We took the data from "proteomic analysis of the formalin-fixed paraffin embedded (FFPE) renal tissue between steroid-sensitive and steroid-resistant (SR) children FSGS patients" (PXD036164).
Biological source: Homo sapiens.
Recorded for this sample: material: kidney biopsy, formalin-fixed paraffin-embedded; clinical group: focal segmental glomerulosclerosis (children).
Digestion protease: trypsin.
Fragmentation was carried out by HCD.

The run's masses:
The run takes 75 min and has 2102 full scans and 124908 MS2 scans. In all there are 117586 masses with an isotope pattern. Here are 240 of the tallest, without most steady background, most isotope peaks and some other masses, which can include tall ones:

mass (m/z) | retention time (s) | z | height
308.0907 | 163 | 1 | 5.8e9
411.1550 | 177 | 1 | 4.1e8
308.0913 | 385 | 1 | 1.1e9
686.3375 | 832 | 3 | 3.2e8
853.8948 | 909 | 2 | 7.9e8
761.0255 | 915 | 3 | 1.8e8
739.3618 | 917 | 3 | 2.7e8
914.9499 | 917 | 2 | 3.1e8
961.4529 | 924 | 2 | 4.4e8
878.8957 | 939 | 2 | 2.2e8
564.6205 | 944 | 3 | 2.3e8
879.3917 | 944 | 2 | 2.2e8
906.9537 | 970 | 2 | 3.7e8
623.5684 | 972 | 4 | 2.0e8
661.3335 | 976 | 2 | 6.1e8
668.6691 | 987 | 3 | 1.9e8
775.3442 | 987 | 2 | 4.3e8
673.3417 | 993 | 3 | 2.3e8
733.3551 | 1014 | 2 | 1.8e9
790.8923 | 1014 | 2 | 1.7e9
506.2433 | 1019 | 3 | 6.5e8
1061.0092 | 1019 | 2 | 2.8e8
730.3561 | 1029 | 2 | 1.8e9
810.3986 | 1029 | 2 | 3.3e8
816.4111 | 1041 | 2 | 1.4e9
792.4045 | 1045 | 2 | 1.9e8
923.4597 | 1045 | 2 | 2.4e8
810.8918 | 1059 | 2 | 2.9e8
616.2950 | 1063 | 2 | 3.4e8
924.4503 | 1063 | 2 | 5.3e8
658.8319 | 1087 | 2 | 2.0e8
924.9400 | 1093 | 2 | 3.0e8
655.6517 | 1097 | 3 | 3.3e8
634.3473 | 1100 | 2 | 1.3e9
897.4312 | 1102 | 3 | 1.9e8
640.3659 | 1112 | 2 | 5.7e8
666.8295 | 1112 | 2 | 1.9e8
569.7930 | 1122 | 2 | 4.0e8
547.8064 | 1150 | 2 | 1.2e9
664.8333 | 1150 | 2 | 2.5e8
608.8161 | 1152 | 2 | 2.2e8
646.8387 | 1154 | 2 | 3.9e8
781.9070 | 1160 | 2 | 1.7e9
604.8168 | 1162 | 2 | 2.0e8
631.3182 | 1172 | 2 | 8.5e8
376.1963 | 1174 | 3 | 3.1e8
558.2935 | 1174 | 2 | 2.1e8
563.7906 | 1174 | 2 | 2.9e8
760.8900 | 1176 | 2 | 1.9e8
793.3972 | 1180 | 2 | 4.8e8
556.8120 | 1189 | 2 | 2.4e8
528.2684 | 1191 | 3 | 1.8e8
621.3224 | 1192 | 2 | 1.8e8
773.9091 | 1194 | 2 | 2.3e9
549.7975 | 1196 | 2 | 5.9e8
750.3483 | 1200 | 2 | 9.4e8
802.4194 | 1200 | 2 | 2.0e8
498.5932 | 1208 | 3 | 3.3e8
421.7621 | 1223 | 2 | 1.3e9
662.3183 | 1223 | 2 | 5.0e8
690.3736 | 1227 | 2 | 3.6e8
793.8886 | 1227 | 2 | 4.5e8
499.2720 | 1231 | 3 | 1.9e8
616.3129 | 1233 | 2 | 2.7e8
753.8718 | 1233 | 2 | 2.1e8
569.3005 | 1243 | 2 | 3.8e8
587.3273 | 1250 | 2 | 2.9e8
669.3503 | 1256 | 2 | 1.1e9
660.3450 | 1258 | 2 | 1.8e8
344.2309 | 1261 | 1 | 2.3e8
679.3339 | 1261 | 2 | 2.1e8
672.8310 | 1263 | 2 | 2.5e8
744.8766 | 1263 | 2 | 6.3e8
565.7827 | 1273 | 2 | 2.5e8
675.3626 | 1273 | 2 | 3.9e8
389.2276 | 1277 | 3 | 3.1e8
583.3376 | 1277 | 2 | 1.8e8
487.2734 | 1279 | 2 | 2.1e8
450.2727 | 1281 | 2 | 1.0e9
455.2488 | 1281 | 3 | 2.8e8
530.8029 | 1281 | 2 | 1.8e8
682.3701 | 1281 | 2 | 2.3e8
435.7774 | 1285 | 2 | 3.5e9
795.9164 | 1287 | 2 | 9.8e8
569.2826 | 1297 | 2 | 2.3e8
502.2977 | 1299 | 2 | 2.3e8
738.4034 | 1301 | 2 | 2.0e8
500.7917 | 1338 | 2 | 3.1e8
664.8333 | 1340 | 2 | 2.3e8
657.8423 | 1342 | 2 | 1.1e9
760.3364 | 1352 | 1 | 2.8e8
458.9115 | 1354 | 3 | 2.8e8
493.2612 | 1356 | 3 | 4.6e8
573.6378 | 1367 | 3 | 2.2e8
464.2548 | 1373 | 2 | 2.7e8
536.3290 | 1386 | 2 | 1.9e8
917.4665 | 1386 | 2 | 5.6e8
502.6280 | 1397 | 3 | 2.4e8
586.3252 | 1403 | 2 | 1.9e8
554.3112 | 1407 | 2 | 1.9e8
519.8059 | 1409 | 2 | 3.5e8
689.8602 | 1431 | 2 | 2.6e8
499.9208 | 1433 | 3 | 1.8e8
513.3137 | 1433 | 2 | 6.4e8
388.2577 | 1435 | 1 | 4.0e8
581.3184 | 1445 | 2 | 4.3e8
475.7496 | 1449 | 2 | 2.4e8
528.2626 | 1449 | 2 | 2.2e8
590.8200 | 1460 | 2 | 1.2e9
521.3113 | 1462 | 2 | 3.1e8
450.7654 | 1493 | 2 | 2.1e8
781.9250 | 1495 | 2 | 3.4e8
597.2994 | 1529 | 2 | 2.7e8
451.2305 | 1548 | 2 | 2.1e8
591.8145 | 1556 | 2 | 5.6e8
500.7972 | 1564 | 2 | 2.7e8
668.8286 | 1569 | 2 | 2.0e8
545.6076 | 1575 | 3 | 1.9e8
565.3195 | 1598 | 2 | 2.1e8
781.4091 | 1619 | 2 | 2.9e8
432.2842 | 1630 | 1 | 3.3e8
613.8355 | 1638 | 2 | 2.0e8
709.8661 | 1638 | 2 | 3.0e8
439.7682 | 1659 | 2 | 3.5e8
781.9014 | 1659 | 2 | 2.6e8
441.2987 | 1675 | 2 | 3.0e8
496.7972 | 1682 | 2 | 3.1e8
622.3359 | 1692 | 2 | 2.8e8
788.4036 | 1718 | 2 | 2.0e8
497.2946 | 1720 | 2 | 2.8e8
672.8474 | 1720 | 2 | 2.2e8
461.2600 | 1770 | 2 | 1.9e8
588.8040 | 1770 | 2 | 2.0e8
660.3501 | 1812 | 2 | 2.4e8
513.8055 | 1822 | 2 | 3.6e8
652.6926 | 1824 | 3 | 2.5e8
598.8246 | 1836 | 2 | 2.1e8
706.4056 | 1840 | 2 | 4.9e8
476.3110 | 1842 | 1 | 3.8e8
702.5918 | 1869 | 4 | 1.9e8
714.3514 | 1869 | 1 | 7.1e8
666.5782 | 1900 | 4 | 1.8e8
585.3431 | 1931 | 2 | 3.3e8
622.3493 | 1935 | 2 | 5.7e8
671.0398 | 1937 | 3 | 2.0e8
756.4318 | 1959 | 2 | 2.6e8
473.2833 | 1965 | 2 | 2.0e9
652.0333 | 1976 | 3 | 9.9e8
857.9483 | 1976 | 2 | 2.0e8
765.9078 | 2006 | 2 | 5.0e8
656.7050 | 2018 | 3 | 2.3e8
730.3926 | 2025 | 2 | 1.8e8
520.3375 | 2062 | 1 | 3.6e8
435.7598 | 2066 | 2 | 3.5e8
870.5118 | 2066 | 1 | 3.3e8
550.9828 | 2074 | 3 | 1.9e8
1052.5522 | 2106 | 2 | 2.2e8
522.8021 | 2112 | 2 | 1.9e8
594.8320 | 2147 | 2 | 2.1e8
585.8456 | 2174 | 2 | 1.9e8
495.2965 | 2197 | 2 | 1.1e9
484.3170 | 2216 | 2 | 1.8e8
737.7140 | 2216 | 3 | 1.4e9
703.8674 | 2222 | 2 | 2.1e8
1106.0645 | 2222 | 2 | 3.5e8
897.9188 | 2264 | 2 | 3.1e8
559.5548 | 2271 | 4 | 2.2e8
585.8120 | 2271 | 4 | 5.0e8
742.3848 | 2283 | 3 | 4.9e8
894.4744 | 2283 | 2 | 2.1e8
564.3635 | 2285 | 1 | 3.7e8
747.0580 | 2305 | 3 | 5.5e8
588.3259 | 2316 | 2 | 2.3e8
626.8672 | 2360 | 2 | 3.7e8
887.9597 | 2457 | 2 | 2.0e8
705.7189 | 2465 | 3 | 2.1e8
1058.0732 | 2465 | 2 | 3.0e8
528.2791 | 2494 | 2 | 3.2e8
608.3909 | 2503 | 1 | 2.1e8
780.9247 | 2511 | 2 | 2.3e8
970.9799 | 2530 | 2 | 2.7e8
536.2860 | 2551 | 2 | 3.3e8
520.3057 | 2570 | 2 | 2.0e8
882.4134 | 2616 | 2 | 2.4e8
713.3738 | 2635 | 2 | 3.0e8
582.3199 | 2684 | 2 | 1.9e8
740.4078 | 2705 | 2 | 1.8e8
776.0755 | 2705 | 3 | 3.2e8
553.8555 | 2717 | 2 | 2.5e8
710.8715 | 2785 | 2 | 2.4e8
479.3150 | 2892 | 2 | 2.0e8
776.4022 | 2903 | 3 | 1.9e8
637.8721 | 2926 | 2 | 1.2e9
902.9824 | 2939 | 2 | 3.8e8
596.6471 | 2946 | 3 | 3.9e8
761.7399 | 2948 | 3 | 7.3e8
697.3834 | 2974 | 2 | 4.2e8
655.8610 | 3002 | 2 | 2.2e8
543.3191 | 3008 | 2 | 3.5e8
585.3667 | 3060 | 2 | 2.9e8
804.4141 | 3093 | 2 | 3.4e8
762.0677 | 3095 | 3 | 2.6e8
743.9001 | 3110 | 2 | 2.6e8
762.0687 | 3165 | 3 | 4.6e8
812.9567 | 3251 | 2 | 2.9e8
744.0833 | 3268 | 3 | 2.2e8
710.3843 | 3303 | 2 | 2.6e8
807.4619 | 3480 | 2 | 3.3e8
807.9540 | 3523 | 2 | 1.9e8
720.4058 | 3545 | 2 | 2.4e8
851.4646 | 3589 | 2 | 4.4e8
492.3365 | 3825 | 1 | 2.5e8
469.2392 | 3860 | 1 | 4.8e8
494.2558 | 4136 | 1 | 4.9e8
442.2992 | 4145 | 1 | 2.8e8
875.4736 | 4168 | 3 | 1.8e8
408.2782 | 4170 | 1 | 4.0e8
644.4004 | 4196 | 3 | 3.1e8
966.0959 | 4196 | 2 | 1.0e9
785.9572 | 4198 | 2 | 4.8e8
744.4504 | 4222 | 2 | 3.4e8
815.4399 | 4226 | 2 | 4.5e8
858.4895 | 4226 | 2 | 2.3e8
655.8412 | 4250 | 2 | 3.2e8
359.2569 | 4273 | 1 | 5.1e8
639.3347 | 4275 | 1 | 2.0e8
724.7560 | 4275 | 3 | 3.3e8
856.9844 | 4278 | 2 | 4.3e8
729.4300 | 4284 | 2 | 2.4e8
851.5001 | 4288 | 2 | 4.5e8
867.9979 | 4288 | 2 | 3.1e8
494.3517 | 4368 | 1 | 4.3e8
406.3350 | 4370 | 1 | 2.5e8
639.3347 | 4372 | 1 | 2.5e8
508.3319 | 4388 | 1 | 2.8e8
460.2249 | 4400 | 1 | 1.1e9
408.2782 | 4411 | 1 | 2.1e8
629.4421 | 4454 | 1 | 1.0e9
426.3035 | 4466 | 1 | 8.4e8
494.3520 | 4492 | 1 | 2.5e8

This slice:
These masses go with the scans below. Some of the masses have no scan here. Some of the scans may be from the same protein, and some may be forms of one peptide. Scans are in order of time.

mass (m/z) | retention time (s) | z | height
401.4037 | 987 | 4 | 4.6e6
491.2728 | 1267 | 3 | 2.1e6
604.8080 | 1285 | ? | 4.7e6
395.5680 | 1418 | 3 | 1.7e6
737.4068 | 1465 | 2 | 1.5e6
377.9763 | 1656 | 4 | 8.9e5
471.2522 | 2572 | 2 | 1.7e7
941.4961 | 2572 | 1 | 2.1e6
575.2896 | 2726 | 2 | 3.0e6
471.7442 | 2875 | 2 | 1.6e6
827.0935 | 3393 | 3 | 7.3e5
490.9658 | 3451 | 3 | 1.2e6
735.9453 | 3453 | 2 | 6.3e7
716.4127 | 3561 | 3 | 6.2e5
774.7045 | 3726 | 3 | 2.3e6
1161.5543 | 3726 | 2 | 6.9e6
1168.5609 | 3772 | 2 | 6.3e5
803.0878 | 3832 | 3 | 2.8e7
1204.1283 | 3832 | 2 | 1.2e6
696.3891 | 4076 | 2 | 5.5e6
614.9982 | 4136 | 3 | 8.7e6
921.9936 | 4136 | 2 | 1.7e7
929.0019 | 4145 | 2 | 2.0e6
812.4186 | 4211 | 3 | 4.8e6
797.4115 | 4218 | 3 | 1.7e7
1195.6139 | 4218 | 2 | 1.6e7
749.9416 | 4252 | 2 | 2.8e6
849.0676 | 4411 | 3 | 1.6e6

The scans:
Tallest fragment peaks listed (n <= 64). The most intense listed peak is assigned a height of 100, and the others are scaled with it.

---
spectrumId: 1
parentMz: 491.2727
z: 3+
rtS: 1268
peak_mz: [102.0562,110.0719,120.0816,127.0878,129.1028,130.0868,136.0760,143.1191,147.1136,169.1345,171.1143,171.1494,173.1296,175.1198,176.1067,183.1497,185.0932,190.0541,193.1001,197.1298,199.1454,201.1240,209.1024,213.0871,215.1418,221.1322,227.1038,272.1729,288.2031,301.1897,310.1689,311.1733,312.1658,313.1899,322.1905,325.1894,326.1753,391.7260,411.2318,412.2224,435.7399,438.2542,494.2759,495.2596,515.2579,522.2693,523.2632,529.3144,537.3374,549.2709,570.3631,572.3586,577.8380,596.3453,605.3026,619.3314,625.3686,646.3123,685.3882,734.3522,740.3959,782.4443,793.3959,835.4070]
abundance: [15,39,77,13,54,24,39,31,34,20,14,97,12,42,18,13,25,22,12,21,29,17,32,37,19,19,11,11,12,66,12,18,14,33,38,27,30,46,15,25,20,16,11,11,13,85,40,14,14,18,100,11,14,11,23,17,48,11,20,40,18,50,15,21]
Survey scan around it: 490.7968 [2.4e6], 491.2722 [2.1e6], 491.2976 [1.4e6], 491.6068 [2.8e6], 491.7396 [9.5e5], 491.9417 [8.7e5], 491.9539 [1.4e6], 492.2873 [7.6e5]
Candidate peptides:
  AHLAEPLDPVQPGK (confidence 99%)
Protein: Cytoplasmic aconitate hydratase (ACO1, P21399)
Labelled peaks: 522.2693 is b(5) | 301.1897 is y(3) | 129.1028 is y(1)-H2O | 625.3686 is y(6) | 110.0719 is immonium H | 322.1905 is b(3) | 147.1136 is y(1) | 313.1899 is y(6)(2+) | 209.1024 is b(2) | 326.1753 is int(PLD) | 325.1894 is int(PVQ) | 412.2224 is y(4)-NH3 | 130.0868 is y(1)-NH3 | 740.3959 is y(7) | 619.3314 is b(6) | 102.0562 is immonium E | 310.1689 is b(6)(2+) | 494.2759 is a(5)

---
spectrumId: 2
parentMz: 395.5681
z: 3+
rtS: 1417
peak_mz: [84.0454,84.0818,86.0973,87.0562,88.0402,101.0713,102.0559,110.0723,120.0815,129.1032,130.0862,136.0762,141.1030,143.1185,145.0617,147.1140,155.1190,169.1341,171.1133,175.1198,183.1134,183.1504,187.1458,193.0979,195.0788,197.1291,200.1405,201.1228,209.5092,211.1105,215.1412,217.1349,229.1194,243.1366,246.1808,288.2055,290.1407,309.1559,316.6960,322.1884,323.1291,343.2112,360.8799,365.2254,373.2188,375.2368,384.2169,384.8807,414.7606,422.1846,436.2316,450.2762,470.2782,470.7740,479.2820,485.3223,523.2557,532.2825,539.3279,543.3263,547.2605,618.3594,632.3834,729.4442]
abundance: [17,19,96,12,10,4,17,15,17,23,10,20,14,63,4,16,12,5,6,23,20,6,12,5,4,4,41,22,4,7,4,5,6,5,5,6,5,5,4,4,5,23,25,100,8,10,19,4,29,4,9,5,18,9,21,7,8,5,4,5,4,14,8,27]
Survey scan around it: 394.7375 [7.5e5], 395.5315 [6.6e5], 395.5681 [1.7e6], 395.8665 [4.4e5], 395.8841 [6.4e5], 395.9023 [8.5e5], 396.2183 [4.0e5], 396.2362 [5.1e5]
Candidate peptides:
  NIEVPFK[Methyl]PAR (confidence 90%)
Protein: Cytoplasmic aconitate hydratase (ACO1, P21399)
Labelled peaks: 365.2254 is y(6)(2+) | 86.0973 is immonium L/I | 200.1405 is a(2) | 414.7606 is y(7)(2+) | 729.4442 is y(6) | 343.2112 is y(3) | 175.1198 is y(1) | 201.1228 is int(EV-CO) | 479.2820 is y(8)(2+) | 470.2782 is y(8)-H2O(2+) | 102.0559 is immonium E | 84.0454 is immonium E-H2O | 120.0815 is immonium F | 87.0562 is a(1) | 485.3223 is y(4) | 211.1105 is b(2)-NH3 | 229.1194 is int(EV) | 243.1366 is int(IE) | 169.1341 is int(VP-CO) | 215.1412 is int(IE-CO) | 316.6960 is y(5)(2+) | 197.1291 is int(VP)

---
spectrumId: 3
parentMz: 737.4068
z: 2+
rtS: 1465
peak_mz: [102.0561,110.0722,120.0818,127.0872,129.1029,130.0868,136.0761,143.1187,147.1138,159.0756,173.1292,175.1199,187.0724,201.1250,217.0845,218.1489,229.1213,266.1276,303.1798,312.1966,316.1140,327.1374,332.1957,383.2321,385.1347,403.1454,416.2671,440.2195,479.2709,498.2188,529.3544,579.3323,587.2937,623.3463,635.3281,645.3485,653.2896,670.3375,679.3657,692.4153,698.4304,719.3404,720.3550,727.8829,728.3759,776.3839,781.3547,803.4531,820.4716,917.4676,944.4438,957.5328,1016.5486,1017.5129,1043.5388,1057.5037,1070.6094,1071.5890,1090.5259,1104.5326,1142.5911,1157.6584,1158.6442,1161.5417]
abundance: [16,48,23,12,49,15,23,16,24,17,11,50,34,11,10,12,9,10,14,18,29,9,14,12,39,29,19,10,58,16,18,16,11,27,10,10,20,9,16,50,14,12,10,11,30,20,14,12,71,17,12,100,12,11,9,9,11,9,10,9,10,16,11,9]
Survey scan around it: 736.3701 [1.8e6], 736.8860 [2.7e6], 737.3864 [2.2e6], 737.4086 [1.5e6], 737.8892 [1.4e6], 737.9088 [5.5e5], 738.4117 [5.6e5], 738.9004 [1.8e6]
Candidate peptides:
  IDFEK[Methyl]EPLGVNAK (confidence 25%)
  IDFE[Methyl]KEPLGVNAK (confidence 10%)
  IDFEKE[Methyl]PLGVNAK (confidence 10%)
Protein: Cytoplasmic aconitate hydratase (ACO1, P21399), if the peptide is right
Labelled peaks for the leading candidate: 129.1029 is y(1)-H2O | 623.3463 is y(11)(2+) | 147.1138 is y(1) | 120.0818 is immonium F | 776.3839 is b(6) | 102.0561 is immonium E | 130.0868 is y(1)-NH3 | 698.4304 is y(7) | 332.1957 is y(3) | 218.1489 is y(2) | 201.1250 is a(2) | 1142.5911 is b(10) | 1043.5388 is b(9) | 229.1213 is b(2)

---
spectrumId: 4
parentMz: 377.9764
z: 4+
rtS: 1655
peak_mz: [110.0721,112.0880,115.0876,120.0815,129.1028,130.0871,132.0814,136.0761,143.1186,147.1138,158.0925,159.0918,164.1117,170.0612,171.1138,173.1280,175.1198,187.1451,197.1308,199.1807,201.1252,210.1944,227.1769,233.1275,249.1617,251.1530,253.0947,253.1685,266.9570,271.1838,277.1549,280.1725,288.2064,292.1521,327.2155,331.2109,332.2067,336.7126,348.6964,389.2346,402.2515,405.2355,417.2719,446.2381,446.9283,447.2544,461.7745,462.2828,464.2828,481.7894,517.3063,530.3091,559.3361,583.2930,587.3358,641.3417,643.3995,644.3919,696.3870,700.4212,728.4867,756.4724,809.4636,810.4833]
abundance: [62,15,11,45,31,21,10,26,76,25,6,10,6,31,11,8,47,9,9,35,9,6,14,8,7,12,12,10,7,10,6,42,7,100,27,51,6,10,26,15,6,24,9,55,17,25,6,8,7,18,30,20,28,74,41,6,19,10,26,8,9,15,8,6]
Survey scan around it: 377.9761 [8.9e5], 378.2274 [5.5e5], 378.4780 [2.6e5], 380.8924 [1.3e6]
Candidate peptides:
  GLRPYLLIHDGVR (confidence 99%)
Protein: Phospholysine phosphohistidine inorganic pyrophosphate phosphatase (LHPP, Q9H008)
Labelled peaks: 292.1521 is y(5)(2+) | 143.1186 is a(2) | 583.2930 is y(5) | 110.0721 is immonium H | 446.2381 is y(4) | 331.2109 is y(3) | 175.1198 is y(1) | 587.3358 is b(5) | 199.1807 is int(LL-CO) | 559.3361 is a(5) | 327.2155 is b(3) | 136.0761 is immonium Y | 348.6964 is y(6)(2+) | 696.3870 is y(6) | 405.2355 is y(7)(2+) | 530.3091 is int(LRPY) | 446.9283 is y(11)(3+) | 112.0880 is immonium R-NH3 | 227.1769 is int(LL) | 253.0947 is int(HD) | 251.1530 is int(IH) | 171.1138 is b(2) | 700.4212 is b(6) | 809.4636 is y(7) | 249.1617 is int(YL-CO) | 158.0925 is y(1)-NH3 | 277.1549 is int(YL) | 461.7745 is y(8)(2+) | 164.1117 is b(3)(2+)

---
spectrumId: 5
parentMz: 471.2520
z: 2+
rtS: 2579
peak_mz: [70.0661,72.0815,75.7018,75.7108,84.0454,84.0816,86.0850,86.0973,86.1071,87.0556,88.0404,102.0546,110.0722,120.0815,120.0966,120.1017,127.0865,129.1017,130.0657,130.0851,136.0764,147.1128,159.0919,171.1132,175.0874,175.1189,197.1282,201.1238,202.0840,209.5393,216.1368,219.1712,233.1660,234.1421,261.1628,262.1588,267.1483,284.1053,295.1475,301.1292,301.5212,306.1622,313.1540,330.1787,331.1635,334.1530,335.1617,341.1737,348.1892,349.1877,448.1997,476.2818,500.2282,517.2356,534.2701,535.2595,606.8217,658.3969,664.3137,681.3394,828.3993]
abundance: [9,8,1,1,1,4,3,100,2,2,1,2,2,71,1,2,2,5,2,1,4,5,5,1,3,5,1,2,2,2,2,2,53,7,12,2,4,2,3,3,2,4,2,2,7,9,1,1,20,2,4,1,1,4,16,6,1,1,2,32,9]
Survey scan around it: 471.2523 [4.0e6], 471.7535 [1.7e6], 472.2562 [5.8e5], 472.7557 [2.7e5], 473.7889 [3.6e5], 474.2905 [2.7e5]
Candidate peptides:
  LFFWNSK (confidence 99%)
Protein: Cytoplasmic aconitate hydratase (ACO1, P21399)
Labelled peaks: 86.0973 is immonium L/I | 120.0815 is immonium F | 233.1660 is a(2) | 681.3394 is y(5) | 348.1892 is y(3) | 534.2701 is y(4) | 261.1628 is b(2) | 828.3993 is y(6) | 331.1635 is y(3)-NH3 | 234.1421 is y(2) | 129.1017 is y(1)-H2O | 159.0919 is immonium W | 147.1128 is y(1) | 84.0816 is immonium K-NH3 | 517.2356 is y(4)-NH3 | 267.1483 is int(FF-CO) | 448.1997 is int(FWN) | 301.1292 is int(WN) | 295.1475 is int(FF) | 216.1368 is y(2)-H2O | 87.0556 is immonium N | 664.3137 is y(5)-NH3 | 202.0840 is int(NS) | 330.1787 is y(3)-H2O | 130.0851 is y(1)-NH3 | 341.1737 is y(5)(2+)

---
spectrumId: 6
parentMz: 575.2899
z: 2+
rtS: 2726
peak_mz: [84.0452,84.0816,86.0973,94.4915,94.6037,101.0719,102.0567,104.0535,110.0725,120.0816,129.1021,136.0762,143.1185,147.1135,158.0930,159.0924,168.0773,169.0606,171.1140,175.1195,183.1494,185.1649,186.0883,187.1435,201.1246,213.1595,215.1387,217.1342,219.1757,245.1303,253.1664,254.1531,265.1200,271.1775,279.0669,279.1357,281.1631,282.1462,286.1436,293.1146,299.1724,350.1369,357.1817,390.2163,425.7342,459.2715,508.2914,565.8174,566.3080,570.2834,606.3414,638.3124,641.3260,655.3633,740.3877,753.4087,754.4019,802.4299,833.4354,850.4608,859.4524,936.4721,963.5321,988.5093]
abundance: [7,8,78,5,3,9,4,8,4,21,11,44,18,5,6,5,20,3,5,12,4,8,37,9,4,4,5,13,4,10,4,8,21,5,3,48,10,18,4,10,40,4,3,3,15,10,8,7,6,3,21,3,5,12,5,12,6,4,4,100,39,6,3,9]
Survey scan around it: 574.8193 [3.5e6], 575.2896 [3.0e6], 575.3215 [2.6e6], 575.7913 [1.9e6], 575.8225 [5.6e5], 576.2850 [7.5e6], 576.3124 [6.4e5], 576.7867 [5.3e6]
Candidate peptides:
  AVDAGLNVMPY (confidence 60%)
Protein: Cytoplasmic aconitate hydratase (ACO1, P21399), if the peptide is right
Labelled peaks: 86.0973 is immonium L/I | 279.1357 is y(2) | 136.0762 is immonium Y | 143.1185 is a(2) | 104.0535 is immonium M | 171.1140 is b(2) | 641.3260 is b(7) | 740.3877 is b(8) | 286.1436 is b(3) | 357.1817 is b(4)

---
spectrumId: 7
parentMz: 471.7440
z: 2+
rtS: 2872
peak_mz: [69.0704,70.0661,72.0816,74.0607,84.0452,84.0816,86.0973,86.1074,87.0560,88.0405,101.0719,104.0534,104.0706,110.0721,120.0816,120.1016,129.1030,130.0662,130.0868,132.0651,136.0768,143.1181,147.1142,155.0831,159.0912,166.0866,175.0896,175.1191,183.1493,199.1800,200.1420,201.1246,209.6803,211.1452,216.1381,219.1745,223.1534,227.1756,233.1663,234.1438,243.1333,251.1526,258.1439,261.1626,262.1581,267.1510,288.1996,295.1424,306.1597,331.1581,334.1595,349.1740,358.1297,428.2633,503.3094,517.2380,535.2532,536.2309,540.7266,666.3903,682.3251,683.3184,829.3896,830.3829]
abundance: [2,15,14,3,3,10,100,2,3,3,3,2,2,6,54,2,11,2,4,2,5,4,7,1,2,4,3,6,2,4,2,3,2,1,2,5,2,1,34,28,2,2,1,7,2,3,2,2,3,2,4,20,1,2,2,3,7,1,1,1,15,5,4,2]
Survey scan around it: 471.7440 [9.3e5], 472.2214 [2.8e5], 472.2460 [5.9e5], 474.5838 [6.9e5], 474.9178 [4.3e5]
Relative to scan 5, this peptide measures about 0.98 Da heavier. Shared peaks include that scan's b(2), y(1) and y(2). Moved by the same mass: scan 5's y(3) to 349.1740, y(4) to 535.2532, y(5) to 682.3251, y(6) to 829.3896.
Candidate peptides:
  LFFWN[Deamidated]SK (confidence 99%)
Protein: Cytoplasmic aconitate hydratase (ACO1, P21399)
Labelled peaks: 86.0973 is immonium L/I | 120.0816 is immonium F | 233.1663 is a(2) | 234.1438 is y(2) | 349.1740 is y(3) | 682.3251 is y(5) | 129.1030 is y(1)-H2O | 84.0816 is immonium K-NH3 | 147.1142 is y(1) | 261.1626 is b(2) | 535.2532 is y(4) | 829.3896 is y(6) | 130.0868 is y(1)-NH3 | 334.1595 is int(FW) | 306.1597 is int(FW-CO) | 517.2380 is y(4)-H2O | 159.0912 is immonium W | 216.1381 is y(2)-H2O | 331.1581 is y(3)-H2O

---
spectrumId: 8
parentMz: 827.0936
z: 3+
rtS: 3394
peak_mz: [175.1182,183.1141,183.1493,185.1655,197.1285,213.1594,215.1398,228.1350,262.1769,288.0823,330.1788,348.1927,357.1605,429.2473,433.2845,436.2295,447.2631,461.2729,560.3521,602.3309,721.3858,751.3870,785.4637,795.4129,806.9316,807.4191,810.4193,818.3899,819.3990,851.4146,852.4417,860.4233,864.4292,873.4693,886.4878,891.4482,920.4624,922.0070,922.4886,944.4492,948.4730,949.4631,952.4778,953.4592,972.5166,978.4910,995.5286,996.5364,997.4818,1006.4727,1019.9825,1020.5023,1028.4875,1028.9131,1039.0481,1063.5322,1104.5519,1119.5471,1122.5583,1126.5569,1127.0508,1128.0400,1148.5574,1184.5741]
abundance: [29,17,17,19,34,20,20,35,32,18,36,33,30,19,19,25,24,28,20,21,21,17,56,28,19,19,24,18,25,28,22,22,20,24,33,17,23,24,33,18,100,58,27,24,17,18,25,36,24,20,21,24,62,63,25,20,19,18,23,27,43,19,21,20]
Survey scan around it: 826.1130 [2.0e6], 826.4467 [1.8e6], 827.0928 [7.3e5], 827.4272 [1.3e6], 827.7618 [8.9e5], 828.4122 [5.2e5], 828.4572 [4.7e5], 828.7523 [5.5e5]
Candidate peptides:
  INPVC[Carbamidomethyl]PADLVIDH[Carbamidomethyl]SIQVDFNR (confidence 35%)
Protein: Cytoplasmic aconitate hydratase (ACO1, P21399), if the peptide is right
Labelled peaks: 948.4730 is y(16)(2+) | 1028.4875 is y(17)(2+) | 1127.0508 is y(19)(2+) isotope | 228.1350 is b(2) | 357.1605 is int(PVC[Carbamidomethyl]) | 175.1182 is y(1) | 1126.5569 is y(19)(2+) | 436.2295 is y(3) | 873.4693 is y(7)-H2O | 1019.9825 is y(17)-NH3(2+) | 864.4292 is y(14)(2+) | 806.9316 is y(13)(2+) | 978.4910 is y(8) | 891.4482 is y(15)-NH3(2+) | 751.3870 is b(13)(2+)

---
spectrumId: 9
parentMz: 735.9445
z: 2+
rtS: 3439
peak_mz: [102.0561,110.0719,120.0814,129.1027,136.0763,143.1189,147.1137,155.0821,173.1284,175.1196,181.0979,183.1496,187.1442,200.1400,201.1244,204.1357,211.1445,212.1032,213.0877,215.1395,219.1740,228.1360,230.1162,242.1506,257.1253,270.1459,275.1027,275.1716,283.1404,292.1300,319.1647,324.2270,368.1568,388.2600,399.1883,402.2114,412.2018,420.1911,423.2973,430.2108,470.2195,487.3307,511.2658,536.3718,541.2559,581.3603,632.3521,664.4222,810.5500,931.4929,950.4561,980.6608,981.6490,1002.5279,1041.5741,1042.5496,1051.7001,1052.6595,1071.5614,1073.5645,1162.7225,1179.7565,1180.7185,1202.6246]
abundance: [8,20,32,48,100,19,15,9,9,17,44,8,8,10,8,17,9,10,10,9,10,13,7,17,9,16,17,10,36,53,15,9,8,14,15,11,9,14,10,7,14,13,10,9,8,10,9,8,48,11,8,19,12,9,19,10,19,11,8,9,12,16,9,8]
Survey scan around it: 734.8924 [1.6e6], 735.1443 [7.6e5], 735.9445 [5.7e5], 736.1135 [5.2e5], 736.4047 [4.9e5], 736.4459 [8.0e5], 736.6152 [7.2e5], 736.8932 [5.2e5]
Candidate peptides:
  YQQAGLPLIVLAGK (confidence 99%)
Protein: Cytoplasmic aconitate hydratase (ACO1, P21399)
Labelled peaks: 136.0763 is immonium Y | 292.1300 is b(2) | 129.1027 is y(1)-H2O | 810.5500 is y(8) | 980.6608 is y(10) | 1051.7001 is y(11) | 204.1357 is y(2) | 242.1506 is int(AGL) | 275.1027 is b(2)-NH3 | 1179.7565 is y(12) | 147.1137 is y(1) | 388.2600 is y(4) | 420.1911 is b(3) | 487.3307 is y(5) | 1162.7225 is y(12)-NH3 | 275.1716 is y(3) | 423.2973 is int(PLIV) | 257.1253 is int(QAG)

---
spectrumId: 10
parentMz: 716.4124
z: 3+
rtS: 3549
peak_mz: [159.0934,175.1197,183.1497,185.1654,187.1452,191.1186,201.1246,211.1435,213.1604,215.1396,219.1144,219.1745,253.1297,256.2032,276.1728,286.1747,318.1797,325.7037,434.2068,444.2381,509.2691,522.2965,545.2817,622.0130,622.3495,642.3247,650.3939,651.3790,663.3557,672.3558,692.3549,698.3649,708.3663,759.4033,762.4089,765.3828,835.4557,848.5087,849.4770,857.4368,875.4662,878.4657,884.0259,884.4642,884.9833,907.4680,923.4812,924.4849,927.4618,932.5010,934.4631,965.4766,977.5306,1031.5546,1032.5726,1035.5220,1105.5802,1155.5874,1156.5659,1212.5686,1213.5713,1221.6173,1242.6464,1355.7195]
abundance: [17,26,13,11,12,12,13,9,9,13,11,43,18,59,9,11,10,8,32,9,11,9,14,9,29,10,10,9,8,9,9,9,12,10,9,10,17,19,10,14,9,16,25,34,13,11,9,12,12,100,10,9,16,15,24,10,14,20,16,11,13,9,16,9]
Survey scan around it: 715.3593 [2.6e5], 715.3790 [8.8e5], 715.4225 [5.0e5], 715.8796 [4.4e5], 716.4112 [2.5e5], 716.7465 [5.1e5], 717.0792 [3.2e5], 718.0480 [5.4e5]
Candidate peptides:
  [Carbamidomethyl]-IIPPGSGIIHQVNLEYLAR (confidence 70%)
Protein: Cytoplasmic aconitate hydratase (ACO1, P21399), if the peptide is right
Labelled peaks: 932.5010 is y(17)(2+) | 256.2032 is a(2) | 622.3495 is b(6) | 175.1197 is y(1) | 835.4557 is y(15)(2+) | 977.5306 is y(8) | 878.4657 is y(7) | 1242.6464 is y(10) | 1105.5802 is y(9) | 509.2691 is int(PPGSGI) | 923.4812 is y(17)-H2O(2+) | 875.4662 is y(16)-NH3(2+) | 522.2965 is y(4) | 1355.7195 is y(11)

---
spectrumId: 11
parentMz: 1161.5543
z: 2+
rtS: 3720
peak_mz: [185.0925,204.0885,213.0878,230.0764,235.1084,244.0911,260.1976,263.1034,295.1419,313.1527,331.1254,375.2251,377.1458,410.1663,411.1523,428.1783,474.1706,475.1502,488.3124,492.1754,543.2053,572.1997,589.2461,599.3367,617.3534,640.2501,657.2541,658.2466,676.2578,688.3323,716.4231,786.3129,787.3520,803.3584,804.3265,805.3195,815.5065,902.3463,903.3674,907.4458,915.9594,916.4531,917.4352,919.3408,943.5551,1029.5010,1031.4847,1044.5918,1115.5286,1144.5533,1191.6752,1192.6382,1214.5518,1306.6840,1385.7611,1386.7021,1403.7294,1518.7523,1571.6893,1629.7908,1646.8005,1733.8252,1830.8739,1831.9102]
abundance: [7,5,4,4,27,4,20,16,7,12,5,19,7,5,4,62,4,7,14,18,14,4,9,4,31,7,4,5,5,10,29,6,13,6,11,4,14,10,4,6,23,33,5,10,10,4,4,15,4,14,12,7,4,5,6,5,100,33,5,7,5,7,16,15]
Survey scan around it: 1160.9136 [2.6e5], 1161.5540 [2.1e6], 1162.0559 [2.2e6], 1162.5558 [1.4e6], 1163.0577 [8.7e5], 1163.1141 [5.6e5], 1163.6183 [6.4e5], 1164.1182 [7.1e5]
Candidate peptides:
  DFNDPSQDPDFTQVVELDLK (confidence 99%)
Protein: Cytoplasmic aconitate hydratase (ACO1, P21399)
Labelled peaks: 1403.7294 is y(12) | 428.1783 is int(DPSQ) | 1518.7523 is y(13) | 916.4531 is y(16)(2+) isotope | 617.3534 is y(5) | 716.4231 is y(6) | 235.1084 is a(2) | 915.9594 is y(16)(2+) | 260.1976 is y(2) | 375.2251 is y(3) | 492.1754 is b(4) | 263.1034 is b(2) | 1044.5918 is y(9) | 488.3124 is y(4) | 313.1527 is int(PSQ) | 1191.6752 is y(10) | 804.3265 is b(7) | 688.3323 is int(PDFTQV) | 919.3408 is b(8) | 943.5551 is y(8) | 377.1458 is b(3) | 1733.8252 is y(15) | 185.0925 is int(PS) | 295.1419 is int(PSQ-H2O) | 475.1502 is b(4)-NH3 | 1629.7908 is y(14)-NH3 | 907.4458 is y(16)-NH3(2+) | 786.3129 is b(7)-H2O | 1306.6840 is y(11) | 658.2466 is b(6)-H2O | 676.2578 is b(6) | 331.1254 is int(SQD) | 1386.7021 is y(12)-NH3 | 1646.8005 is y(14) | 230.0764 is int(ND) | 572.1997 is b(5)-NH3 | 244.0911 is int(QD) | 474.1706 is b(4)-H2O | 599.3367 is y(5)-H2O | 213.0878 is int(DP)

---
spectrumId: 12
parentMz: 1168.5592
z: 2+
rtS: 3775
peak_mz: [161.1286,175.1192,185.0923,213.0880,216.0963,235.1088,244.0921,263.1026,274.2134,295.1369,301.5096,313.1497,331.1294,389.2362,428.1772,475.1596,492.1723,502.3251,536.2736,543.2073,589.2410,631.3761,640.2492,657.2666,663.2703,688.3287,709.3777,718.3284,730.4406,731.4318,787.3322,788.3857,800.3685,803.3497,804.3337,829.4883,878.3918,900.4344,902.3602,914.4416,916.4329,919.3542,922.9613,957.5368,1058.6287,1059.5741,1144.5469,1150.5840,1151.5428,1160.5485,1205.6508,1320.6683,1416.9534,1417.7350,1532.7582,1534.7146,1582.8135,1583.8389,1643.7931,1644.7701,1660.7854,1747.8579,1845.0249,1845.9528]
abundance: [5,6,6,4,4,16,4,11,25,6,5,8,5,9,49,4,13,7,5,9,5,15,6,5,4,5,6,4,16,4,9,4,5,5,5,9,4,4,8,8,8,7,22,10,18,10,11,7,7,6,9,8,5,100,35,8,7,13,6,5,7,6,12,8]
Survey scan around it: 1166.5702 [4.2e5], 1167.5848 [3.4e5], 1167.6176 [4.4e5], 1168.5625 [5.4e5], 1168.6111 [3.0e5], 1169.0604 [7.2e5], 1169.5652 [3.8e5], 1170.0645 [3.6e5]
Candidate peptides: not identified

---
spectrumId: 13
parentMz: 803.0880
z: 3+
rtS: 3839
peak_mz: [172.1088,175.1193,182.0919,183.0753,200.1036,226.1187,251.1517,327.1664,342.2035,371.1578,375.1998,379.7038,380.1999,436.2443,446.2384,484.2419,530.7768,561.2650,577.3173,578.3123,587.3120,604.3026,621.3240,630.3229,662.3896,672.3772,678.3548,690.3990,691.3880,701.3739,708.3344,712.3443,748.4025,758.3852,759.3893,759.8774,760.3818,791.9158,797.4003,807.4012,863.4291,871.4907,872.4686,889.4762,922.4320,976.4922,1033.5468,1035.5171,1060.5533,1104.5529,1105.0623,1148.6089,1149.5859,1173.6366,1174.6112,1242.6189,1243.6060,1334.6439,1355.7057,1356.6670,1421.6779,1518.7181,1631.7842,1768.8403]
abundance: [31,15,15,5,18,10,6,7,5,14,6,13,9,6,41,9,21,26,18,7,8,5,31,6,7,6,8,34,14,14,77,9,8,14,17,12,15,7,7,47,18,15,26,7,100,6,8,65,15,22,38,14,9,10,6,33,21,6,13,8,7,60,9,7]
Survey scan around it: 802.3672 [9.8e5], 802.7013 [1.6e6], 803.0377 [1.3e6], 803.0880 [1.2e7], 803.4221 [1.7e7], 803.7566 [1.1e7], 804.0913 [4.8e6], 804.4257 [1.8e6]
Candidate peptides:
  QAPQTIHLPSGEILDVFDAAER (confidence 99%)
Protein: Cytoplasmic aconitate hydratase (ACO1, P21399)
Labelled peaks: 922.4320 is y(8) | 708.3344 is y(6) | 1035.5171 is y(9) | 1518.7181 is y(14) | 807.4012 is y(7) | 446.2384 is y(4) | 1105.0623 is y(20)(2+) isotope | 690.3990 is int(PQTIHL) | 1242.6189 is b(12)-NH3 | 621.3240 is b(6)-H2O | 172.1088 is a(2) | 561.2650 is y(5) | 872.4686 is b(8)-NH3 | 1104.5529 is y(20)(2+) | 200.1036 is b(2) | 759.3893 is b(7)-NH3 | 175.1193 is y(1) | 871.4907 is b(8)-H2O | 182.0919 is b(2)-H2O | 760.3818 is y(14)(2+) isotope | 371.1578 is int(PSGE) | 1148.6089 is y(10) | 758.3852 is b(7)-H2O | 1355.7057 is b(13)-NH3 | 379.7038 is b(7)-H2O(2+) | 759.8774 is y(14)(2+) | 226.1187 is int(PQ) | 380.1999 is b(7)-NH3(2+) | 484.2419 is int(PSGEI) | 678.3548 is b(13)-NH3(2+) | 791.9158 is b(15)-H2O(2+) | 889.4762 is b(8) | 797.4003 is prec-NH3(3+) | 327.1664 is int(PQT) | 1421.6779 is y(13) | 251.1517 is int(IH) | 1334.6439 is y(12) | 375.1998 is y(3) | 630.3229 is b(12)(2+) | 436.2443 is b(8)-H2O(2+) | 342.2035 is int(ILD) | 183.0753 is b(2)-NH3

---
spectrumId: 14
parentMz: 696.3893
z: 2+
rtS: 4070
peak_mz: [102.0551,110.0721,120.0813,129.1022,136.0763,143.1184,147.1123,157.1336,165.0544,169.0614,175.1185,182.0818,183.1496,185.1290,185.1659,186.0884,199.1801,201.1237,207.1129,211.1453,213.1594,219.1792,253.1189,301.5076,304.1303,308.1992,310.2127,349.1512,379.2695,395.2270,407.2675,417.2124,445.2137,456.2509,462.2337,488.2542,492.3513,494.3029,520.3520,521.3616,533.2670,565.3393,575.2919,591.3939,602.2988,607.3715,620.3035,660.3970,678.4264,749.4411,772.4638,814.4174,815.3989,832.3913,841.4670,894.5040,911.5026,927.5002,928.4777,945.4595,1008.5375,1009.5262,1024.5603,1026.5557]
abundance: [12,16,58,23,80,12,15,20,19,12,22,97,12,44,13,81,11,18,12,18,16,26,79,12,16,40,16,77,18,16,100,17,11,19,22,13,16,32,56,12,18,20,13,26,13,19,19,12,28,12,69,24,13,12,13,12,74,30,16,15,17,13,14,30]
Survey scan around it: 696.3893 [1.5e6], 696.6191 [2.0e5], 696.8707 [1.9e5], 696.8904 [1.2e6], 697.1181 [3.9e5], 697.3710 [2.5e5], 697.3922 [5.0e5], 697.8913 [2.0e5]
Candidate peptides:
  ANYLASPPLVIAY (confidence 99%)
Protein: Cytoplasmic aconitate hydratase (ACO1, P21399)
Labelled peaks: 407.2675 is int(PPLV) | 182.0818 is y(1) | 186.0884 is b(2) | 136.0763 is immonium Y | 253.1189 is y(2) | 349.1512 is b(3) | 772.4638 is y(7) | 520.3520 is int(PPLVI) | 185.1290 is int(LA) | 308.1992 is int(PPL) | 1026.5557 is b(10) | 927.5002 is b(9) | 814.4174 is b(8) | 462.2337 is b(4) | 157.1336 is int(LA-CO) | 620.3035 is b(6) | 533.2670 is b(5) | 211.1453 is int(PL) | 1008.5375 is b(10)-H2O | 395.2270 is int(SPPL) | 213.1594 is int(LV) | 310.2127 is int(PLV) | 841.4670 is y(8)-H2O | 1009.5262 is b(10)-NH3 | 185.1659 is int(LV-CO) | 602.2988 is b(6)-H2O | 183.1496 is int(PL-CO) | 169.0614 is b(2)-NH3 | 445.2137 is b(4)-NH3

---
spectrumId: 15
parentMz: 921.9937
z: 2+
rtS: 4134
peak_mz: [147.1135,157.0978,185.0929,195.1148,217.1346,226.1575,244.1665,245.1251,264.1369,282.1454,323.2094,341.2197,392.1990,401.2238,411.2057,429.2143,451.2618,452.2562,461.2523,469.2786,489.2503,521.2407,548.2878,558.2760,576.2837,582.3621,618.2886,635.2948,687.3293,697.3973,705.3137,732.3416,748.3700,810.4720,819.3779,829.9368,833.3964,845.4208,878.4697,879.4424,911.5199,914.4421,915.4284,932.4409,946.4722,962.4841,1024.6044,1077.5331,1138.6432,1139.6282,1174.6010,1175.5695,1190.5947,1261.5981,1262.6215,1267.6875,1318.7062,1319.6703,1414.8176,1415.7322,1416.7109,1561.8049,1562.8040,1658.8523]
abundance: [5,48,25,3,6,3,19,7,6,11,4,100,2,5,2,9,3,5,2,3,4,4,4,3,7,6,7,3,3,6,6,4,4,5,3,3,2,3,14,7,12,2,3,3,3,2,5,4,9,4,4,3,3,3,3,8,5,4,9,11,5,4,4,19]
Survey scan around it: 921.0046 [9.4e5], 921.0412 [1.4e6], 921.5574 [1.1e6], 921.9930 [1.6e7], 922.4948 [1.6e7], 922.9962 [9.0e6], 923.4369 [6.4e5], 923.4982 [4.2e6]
Candidate peptides:
  SPPFFENLTLDLQPPK (confidence 99%)
Protein: Cytoplasmic aconitate hydratase (ACO1, P21399)
Labelled peaks: 341.2197 is y(3) | 157.0978 is a(2) | 185.0929 is b(2) | 1658.8523 is y(14) | 244.1665 is y(2) | 878.4697 is y(15)(2+) | 911.5199 is y(8) | 282.1454 is b(3) | 1138.6432 is y(10) | 429.2143 is b(4) | 1267.6875 is y(11) | 618.2886 is int(PPFFE) | 576.2837 is b(5) | 582.3621 is y(5) | 264.1369 is b(3)-H2O | 697.3973 is y(6) | 705.3137 is b(6) | 452.2562 is y(4)-NH3 | 810.4720 is y(7) | 147.1135 is y(1) | 1024.6044 is y(9) | 323.2094 is y(3)-H2O | 489.2503 is int(PPFF) | 748.3700 is int(PFFENL) | 521.2407 is int(PFFE) | 1562.8040 is y(13) isotope | 1561.8049 is y(13) | 548.2878 is a(5) | 932.4409 is b(8) | 1261.5981 is b(11) | 195.1148 is int(PP) | 558.2760 is b(5)-H2O | 469.2786 is y(4) | 829.9368 is y(14)(2+) | 819.3779 is b(7) | 915.4284 is b(8)-NH3 | 914.4421 is b(8)-H2O | 411.2057 is b(4)-H2O | 392.1990 is int(PFF)

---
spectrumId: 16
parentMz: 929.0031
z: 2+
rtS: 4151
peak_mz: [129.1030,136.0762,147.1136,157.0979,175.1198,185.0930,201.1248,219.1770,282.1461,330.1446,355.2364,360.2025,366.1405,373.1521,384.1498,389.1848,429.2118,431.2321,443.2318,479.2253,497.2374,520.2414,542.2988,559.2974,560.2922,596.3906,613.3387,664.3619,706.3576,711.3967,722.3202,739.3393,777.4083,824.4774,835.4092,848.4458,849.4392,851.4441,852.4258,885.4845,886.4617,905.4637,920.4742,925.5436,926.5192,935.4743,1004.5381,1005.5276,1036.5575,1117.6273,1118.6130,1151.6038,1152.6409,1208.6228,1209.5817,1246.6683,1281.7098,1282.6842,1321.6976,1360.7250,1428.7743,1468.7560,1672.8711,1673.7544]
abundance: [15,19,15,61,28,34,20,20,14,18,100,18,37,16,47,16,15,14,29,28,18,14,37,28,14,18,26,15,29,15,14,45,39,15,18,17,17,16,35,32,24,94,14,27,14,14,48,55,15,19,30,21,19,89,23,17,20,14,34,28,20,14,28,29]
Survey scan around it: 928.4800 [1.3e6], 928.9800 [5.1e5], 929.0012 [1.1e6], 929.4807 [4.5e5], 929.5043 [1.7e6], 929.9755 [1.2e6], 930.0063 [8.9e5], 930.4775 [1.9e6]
Candidate peptides: unassigned

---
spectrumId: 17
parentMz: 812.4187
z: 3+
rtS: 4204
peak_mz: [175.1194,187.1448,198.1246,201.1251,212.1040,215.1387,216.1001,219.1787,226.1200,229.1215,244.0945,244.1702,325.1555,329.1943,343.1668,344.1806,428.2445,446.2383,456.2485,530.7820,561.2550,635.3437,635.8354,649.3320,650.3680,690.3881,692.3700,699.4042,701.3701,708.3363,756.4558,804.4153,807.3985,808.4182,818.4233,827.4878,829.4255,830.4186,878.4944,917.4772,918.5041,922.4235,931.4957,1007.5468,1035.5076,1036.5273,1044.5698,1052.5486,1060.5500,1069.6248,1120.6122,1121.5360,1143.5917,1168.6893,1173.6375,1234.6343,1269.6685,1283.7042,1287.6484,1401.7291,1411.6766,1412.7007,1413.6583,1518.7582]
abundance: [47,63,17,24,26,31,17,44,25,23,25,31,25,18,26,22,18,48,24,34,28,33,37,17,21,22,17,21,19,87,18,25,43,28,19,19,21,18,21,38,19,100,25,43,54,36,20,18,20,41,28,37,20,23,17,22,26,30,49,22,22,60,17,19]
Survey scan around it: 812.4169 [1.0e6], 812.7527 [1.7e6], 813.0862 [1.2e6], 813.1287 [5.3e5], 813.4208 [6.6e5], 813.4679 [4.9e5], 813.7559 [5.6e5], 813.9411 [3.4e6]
Relative to scan 13, the neutral mass is about 27.99 Da heavier. Shared peaks include scan 13's y(1), y(4), y(5), y(6), y(7), y(8) and y(9). Moved by the same mass: that scan's b(8) to 917.4772.
Candidate peptides:
  [Formyl]-QAPQTIHLPSGEILDVFDAAER (confidence 85%)
Protein: Cytoplasmic aconitate hydratase (ACO1, P21399)
Labelled peaks: 922.4235 is y(8) | 708.3363 is y(6) | 1035.5076 is y(9) | 1287.6484 is b(12) | 446.2383 is y(4) | 175.1194 is y(1) | 807.3985 is y(7) | 917.4772 is b(8) | 561.2550 is y(5) | 804.4153 is b(7) | 325.1555 is b(3) | 1518.7582 is y(14) | 649.3320 is b(6)-H2O

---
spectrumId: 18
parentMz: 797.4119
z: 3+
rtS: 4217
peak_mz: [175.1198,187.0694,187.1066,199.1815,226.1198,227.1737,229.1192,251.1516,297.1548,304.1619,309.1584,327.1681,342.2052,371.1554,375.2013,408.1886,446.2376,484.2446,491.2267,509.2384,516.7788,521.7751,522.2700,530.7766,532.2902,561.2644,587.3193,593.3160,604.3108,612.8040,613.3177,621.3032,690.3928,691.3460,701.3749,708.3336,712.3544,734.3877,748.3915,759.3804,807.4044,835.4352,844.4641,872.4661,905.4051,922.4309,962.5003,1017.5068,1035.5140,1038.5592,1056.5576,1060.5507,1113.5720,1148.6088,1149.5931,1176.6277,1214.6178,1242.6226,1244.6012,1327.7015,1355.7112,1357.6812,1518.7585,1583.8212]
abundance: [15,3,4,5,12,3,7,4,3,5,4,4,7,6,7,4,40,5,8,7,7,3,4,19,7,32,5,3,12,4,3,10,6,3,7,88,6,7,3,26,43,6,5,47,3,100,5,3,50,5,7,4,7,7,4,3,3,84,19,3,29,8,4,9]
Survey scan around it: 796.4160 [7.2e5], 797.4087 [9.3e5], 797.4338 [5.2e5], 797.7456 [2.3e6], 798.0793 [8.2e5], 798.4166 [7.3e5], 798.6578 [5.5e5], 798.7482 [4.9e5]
Against scan 13, this peptide measures about 17.03 Da lighter. Recurring here: that scan's y(3), y(4), y(5), y(6), y(7), y(8), y(9) and y(10). Shifted by that mass: that scan's b(8) to 872.4661.
Candidate peptides:
  [Gln->pyro-Glu]-QAPQTIHLPSGEILDVFDAAER (confidence 99%)
Protein: Cytoplasmic aconitate hydratase (ACO1, P21399)
Labelled peaks: 922.4309 is y(8) | 708.3336 is y(6) | 1242.6226 is b(12) | 1035.5140 is y(9) | 872.4661 is b(8) | 807.4044 is y(7) | 446.2376 is y(4) | 561.2644 is y(5) | 1355.7112 is b(13) | 759.3804 is b(7) | 175.1198 is y(1) | 604.3108 is b(6)-H2O | 226.1198 is int(PQ) | 1583.8212 is b(15) | 491.2267 is b(5)-H2O | 342.2052 is int(ILD) | 509.2384 is b(5) | 1113.5720 is b(11) | 375.2013 is y(3) | 1056.5576 is b(10) | 1148.6088 is y(10) | 229.1192 is int(LD) | 371.1554 is int(PSGE) | 690.3928 is int(PQTIHL) | 484.2446 is int(PSGEI) | 304.1619 is y(2) | 251.1516 is int(IH) | 309.1584 is int(PQT-H2O) | 408.1886 is b(4) | 327.1681 is int(PQT) | 612.8040 is b(12)-H2O(2+) | 1518.7585 is y(14) | 905.4051 is y(8)-NH3 | 1327.7015 is a(13) | 1214.6178 is a(12) | 297.1548 is int(APQ) | 1017.5068 is y(9)-H2O

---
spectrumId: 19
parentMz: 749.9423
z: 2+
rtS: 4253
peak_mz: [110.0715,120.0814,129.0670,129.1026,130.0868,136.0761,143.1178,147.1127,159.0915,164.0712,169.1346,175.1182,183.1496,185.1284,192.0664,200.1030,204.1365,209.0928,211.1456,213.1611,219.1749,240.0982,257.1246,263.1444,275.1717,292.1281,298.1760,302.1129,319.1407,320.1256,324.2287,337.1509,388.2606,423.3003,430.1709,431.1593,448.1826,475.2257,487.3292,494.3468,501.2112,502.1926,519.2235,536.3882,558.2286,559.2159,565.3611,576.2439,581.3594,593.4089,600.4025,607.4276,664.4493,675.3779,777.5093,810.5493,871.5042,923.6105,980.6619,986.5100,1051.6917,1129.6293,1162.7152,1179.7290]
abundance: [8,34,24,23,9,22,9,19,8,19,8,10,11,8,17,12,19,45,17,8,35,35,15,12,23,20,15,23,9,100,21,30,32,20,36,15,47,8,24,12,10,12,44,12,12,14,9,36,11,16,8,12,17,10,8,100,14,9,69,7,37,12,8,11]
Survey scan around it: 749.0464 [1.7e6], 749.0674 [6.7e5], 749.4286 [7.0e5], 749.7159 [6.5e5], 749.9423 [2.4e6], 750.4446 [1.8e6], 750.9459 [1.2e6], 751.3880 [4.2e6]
Against scan 9, the neutral mass is about 28.00 Da heavier. Recurring here: that scan's y(1), y(2), y(3), y(4), y(5), y(8), y(10) and y(11). Shifted by that mass: scan 9's b(2) to 320.1256, b(3) to 448.1826.
Candidate peptides:
  [Formyl]-YQQAGLPLIVLAGK (confidence 85%)
Protein: Cytoplasmic aconitate hydratase (ACO1, P21399)
Labelled peaks: 810.5493 is y(8) | 320.1256 is b(2) | 980.6619 is y(10) | 448.1826 is b(3) | 519.2235 is b(4) | 1051.6917 is y(11) | 430.1709 is b(3)-H2O | 576.2439 is b(5) | 388.2606 is y(4) | 129.0670 is int(AG) | 487.3292 is y(5) | 302.1129 is b(2)-H2O | 275.1717 is y(3) | 129.1026 is y(1)-H2O | 136.0761 is immonium Y | 324.2287 is int(LPL) | 423.3003 is int(PLIV) | 292.1281 is a(2) | 204.1365 is y(2) | 147.1127 is y(1) | 164.0712 is a(1) | 211.1456 is int(LP) | 192.0664 is b(1) | 431.1593 is b(3)-NH3 | 257.1246 is int(QQ) | 559.2159 is b(5)-NH3 | 502.1926 is b(4)-NH3 | 200.1030 is int(QA) | 558.2286 is b(5)-H2O | 1179.7290 is y(12) | 183.1496 is int(LP-CO) | 501.2112 is b(4)-H2O | 130.0868 is y(1)-NH3 | 923.6105 is y(9) | 600.4025 is y(6) | 1162.7152 is y(12)-NH3 | 185.1284 is int(LA) | 213.1611 is int(IV)

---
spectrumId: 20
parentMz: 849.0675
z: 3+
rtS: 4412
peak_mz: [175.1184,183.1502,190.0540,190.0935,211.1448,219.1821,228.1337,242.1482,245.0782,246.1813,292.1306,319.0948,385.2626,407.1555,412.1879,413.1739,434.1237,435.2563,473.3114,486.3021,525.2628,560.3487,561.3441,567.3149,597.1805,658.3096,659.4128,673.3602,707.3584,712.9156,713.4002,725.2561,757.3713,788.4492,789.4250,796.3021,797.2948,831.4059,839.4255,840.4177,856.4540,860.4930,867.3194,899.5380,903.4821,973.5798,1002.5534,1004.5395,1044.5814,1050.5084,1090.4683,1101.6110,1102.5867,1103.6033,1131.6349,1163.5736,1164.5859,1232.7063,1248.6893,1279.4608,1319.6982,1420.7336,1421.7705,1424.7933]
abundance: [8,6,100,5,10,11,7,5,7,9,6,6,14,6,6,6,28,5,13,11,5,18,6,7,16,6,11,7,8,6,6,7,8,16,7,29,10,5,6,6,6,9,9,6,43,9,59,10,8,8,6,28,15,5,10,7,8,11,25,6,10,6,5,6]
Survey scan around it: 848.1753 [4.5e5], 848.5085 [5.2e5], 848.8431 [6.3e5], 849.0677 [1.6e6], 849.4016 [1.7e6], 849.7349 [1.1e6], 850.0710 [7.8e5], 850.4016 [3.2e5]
Candidate peptides:
  [Acetyl]-M[Oxidation]EDYQAAEETAFVVDEVSNIVK (confidence 99%)
Protein: Dynein light chain Tctex-type 1 (DYNLT1, P63172)
Labelled peaks: 190.0540 is b(1) | 1002.5534 is y(9) | 903.4821 is y(8) | 434.1237 is b(3) | 1101.6110 is y(10) | 1248.6893 is y(11) | 560.3487 is y(5) | 788.4492 is y(7) | 597.1805 is b(4) | 473.3114 is y(4) | 659.4128 is y(6) | 1319.6982 is y(12) | 246.1813 is y(2) | 867.3194 is b(7) | 725.2561 is b(5) | 228.1337 is int(NI) | 245.0782 is int(ED) | 319.0948 is b(2) | 407.1555 is int(DYQ) | 1279.4608 is b(11)-H2O | 292.1306 is int(YQ) | 831.4059 is y(15)-NH3(2+)

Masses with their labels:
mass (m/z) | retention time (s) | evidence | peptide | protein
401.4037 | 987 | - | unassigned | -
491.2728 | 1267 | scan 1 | AHLAEPLDPVQPGK | ACO1
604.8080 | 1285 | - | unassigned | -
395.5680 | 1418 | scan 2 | NIEVPFK[Methyl]PAR | ACO1
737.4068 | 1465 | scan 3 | IDFEK[Methyl]EPLGVNAK (only a guess) | ACO1, if the peptide is right
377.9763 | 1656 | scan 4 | GLRPYLLIHDGVR | LHPP
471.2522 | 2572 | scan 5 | LFFWNSK | ACO1
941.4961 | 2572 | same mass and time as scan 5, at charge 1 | LFFWNSK | ACO1
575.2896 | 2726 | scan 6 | AVDAGLNVMPY (uncertain) | ACO1, if the peptide is right
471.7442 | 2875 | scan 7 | LFFWN[Deamidated]SK | ACO1
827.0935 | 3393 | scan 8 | INPVC[Carbamidomethyl]PADLVIDH[Carbamidomethyl]SIQVDFNR (only a guess) | ACO1, if the peptide is right
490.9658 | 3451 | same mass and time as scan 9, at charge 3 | YQQAGLPLIVLAGK | ACO1
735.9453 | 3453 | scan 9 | YQQAGLPLIVLAGK | ACO1
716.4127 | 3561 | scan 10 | [Carbamidomethyl]-IIPPGSGIIHQVNLEYLAR (uncertain) | ACO1, if the peptide is right
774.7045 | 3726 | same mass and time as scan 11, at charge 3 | DFNDPSQDPDFTQVVELDLK | ACO1
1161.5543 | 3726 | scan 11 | DFNDPSQDPDFTQVVELDLK | ACO1
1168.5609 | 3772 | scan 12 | unassigned | -
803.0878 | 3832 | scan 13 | QAPQTIHLPSGEILDVFDAAER | ACO1
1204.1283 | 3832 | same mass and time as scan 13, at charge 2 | QAPQTIHLPSGEILDVFDAAER | ACO1
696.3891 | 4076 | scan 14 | ANYLASPPLVIAY | ACO1
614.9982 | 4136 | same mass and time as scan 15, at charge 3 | SPPFFENLTLDLQPPK | ACO1
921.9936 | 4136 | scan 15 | SPPFFENLTLDLQPPK | ACO1
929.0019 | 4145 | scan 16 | unassigned | -
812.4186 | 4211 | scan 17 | [Formyl]-QAPQTIHLPSGEILDVFDAAER | ACO1
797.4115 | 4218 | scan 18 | [Gln->pyro-Glu]-QAPQTIHLPSGEILDVFDAAER | ACO1
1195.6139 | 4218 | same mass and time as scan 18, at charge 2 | [Gln->pyro-Glu]-QAPQTIHLPSGEILDVFDAAER | ACO1
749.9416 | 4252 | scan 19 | [Formyl]-YQQAGLPLIVLAGK | ACO1
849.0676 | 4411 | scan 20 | [Acetyl]-M[Oxidation]EDYQAAEETAFVVDEVSNIVK | DYNLT1

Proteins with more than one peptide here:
- Scans 1, 2, 5, 7, 9, 11, 13, 14, 15, 17, 18 and 19: 8 peptides of Cytoplasmic aconitate hydratase (ACO1, P21399). These scans cover residues 6-19, 73-82, 345-364, 548-560, 633-639, 645-660 and 737-772 of its 889 residues. Scans 3, 6, 8 and 10 may belong here too.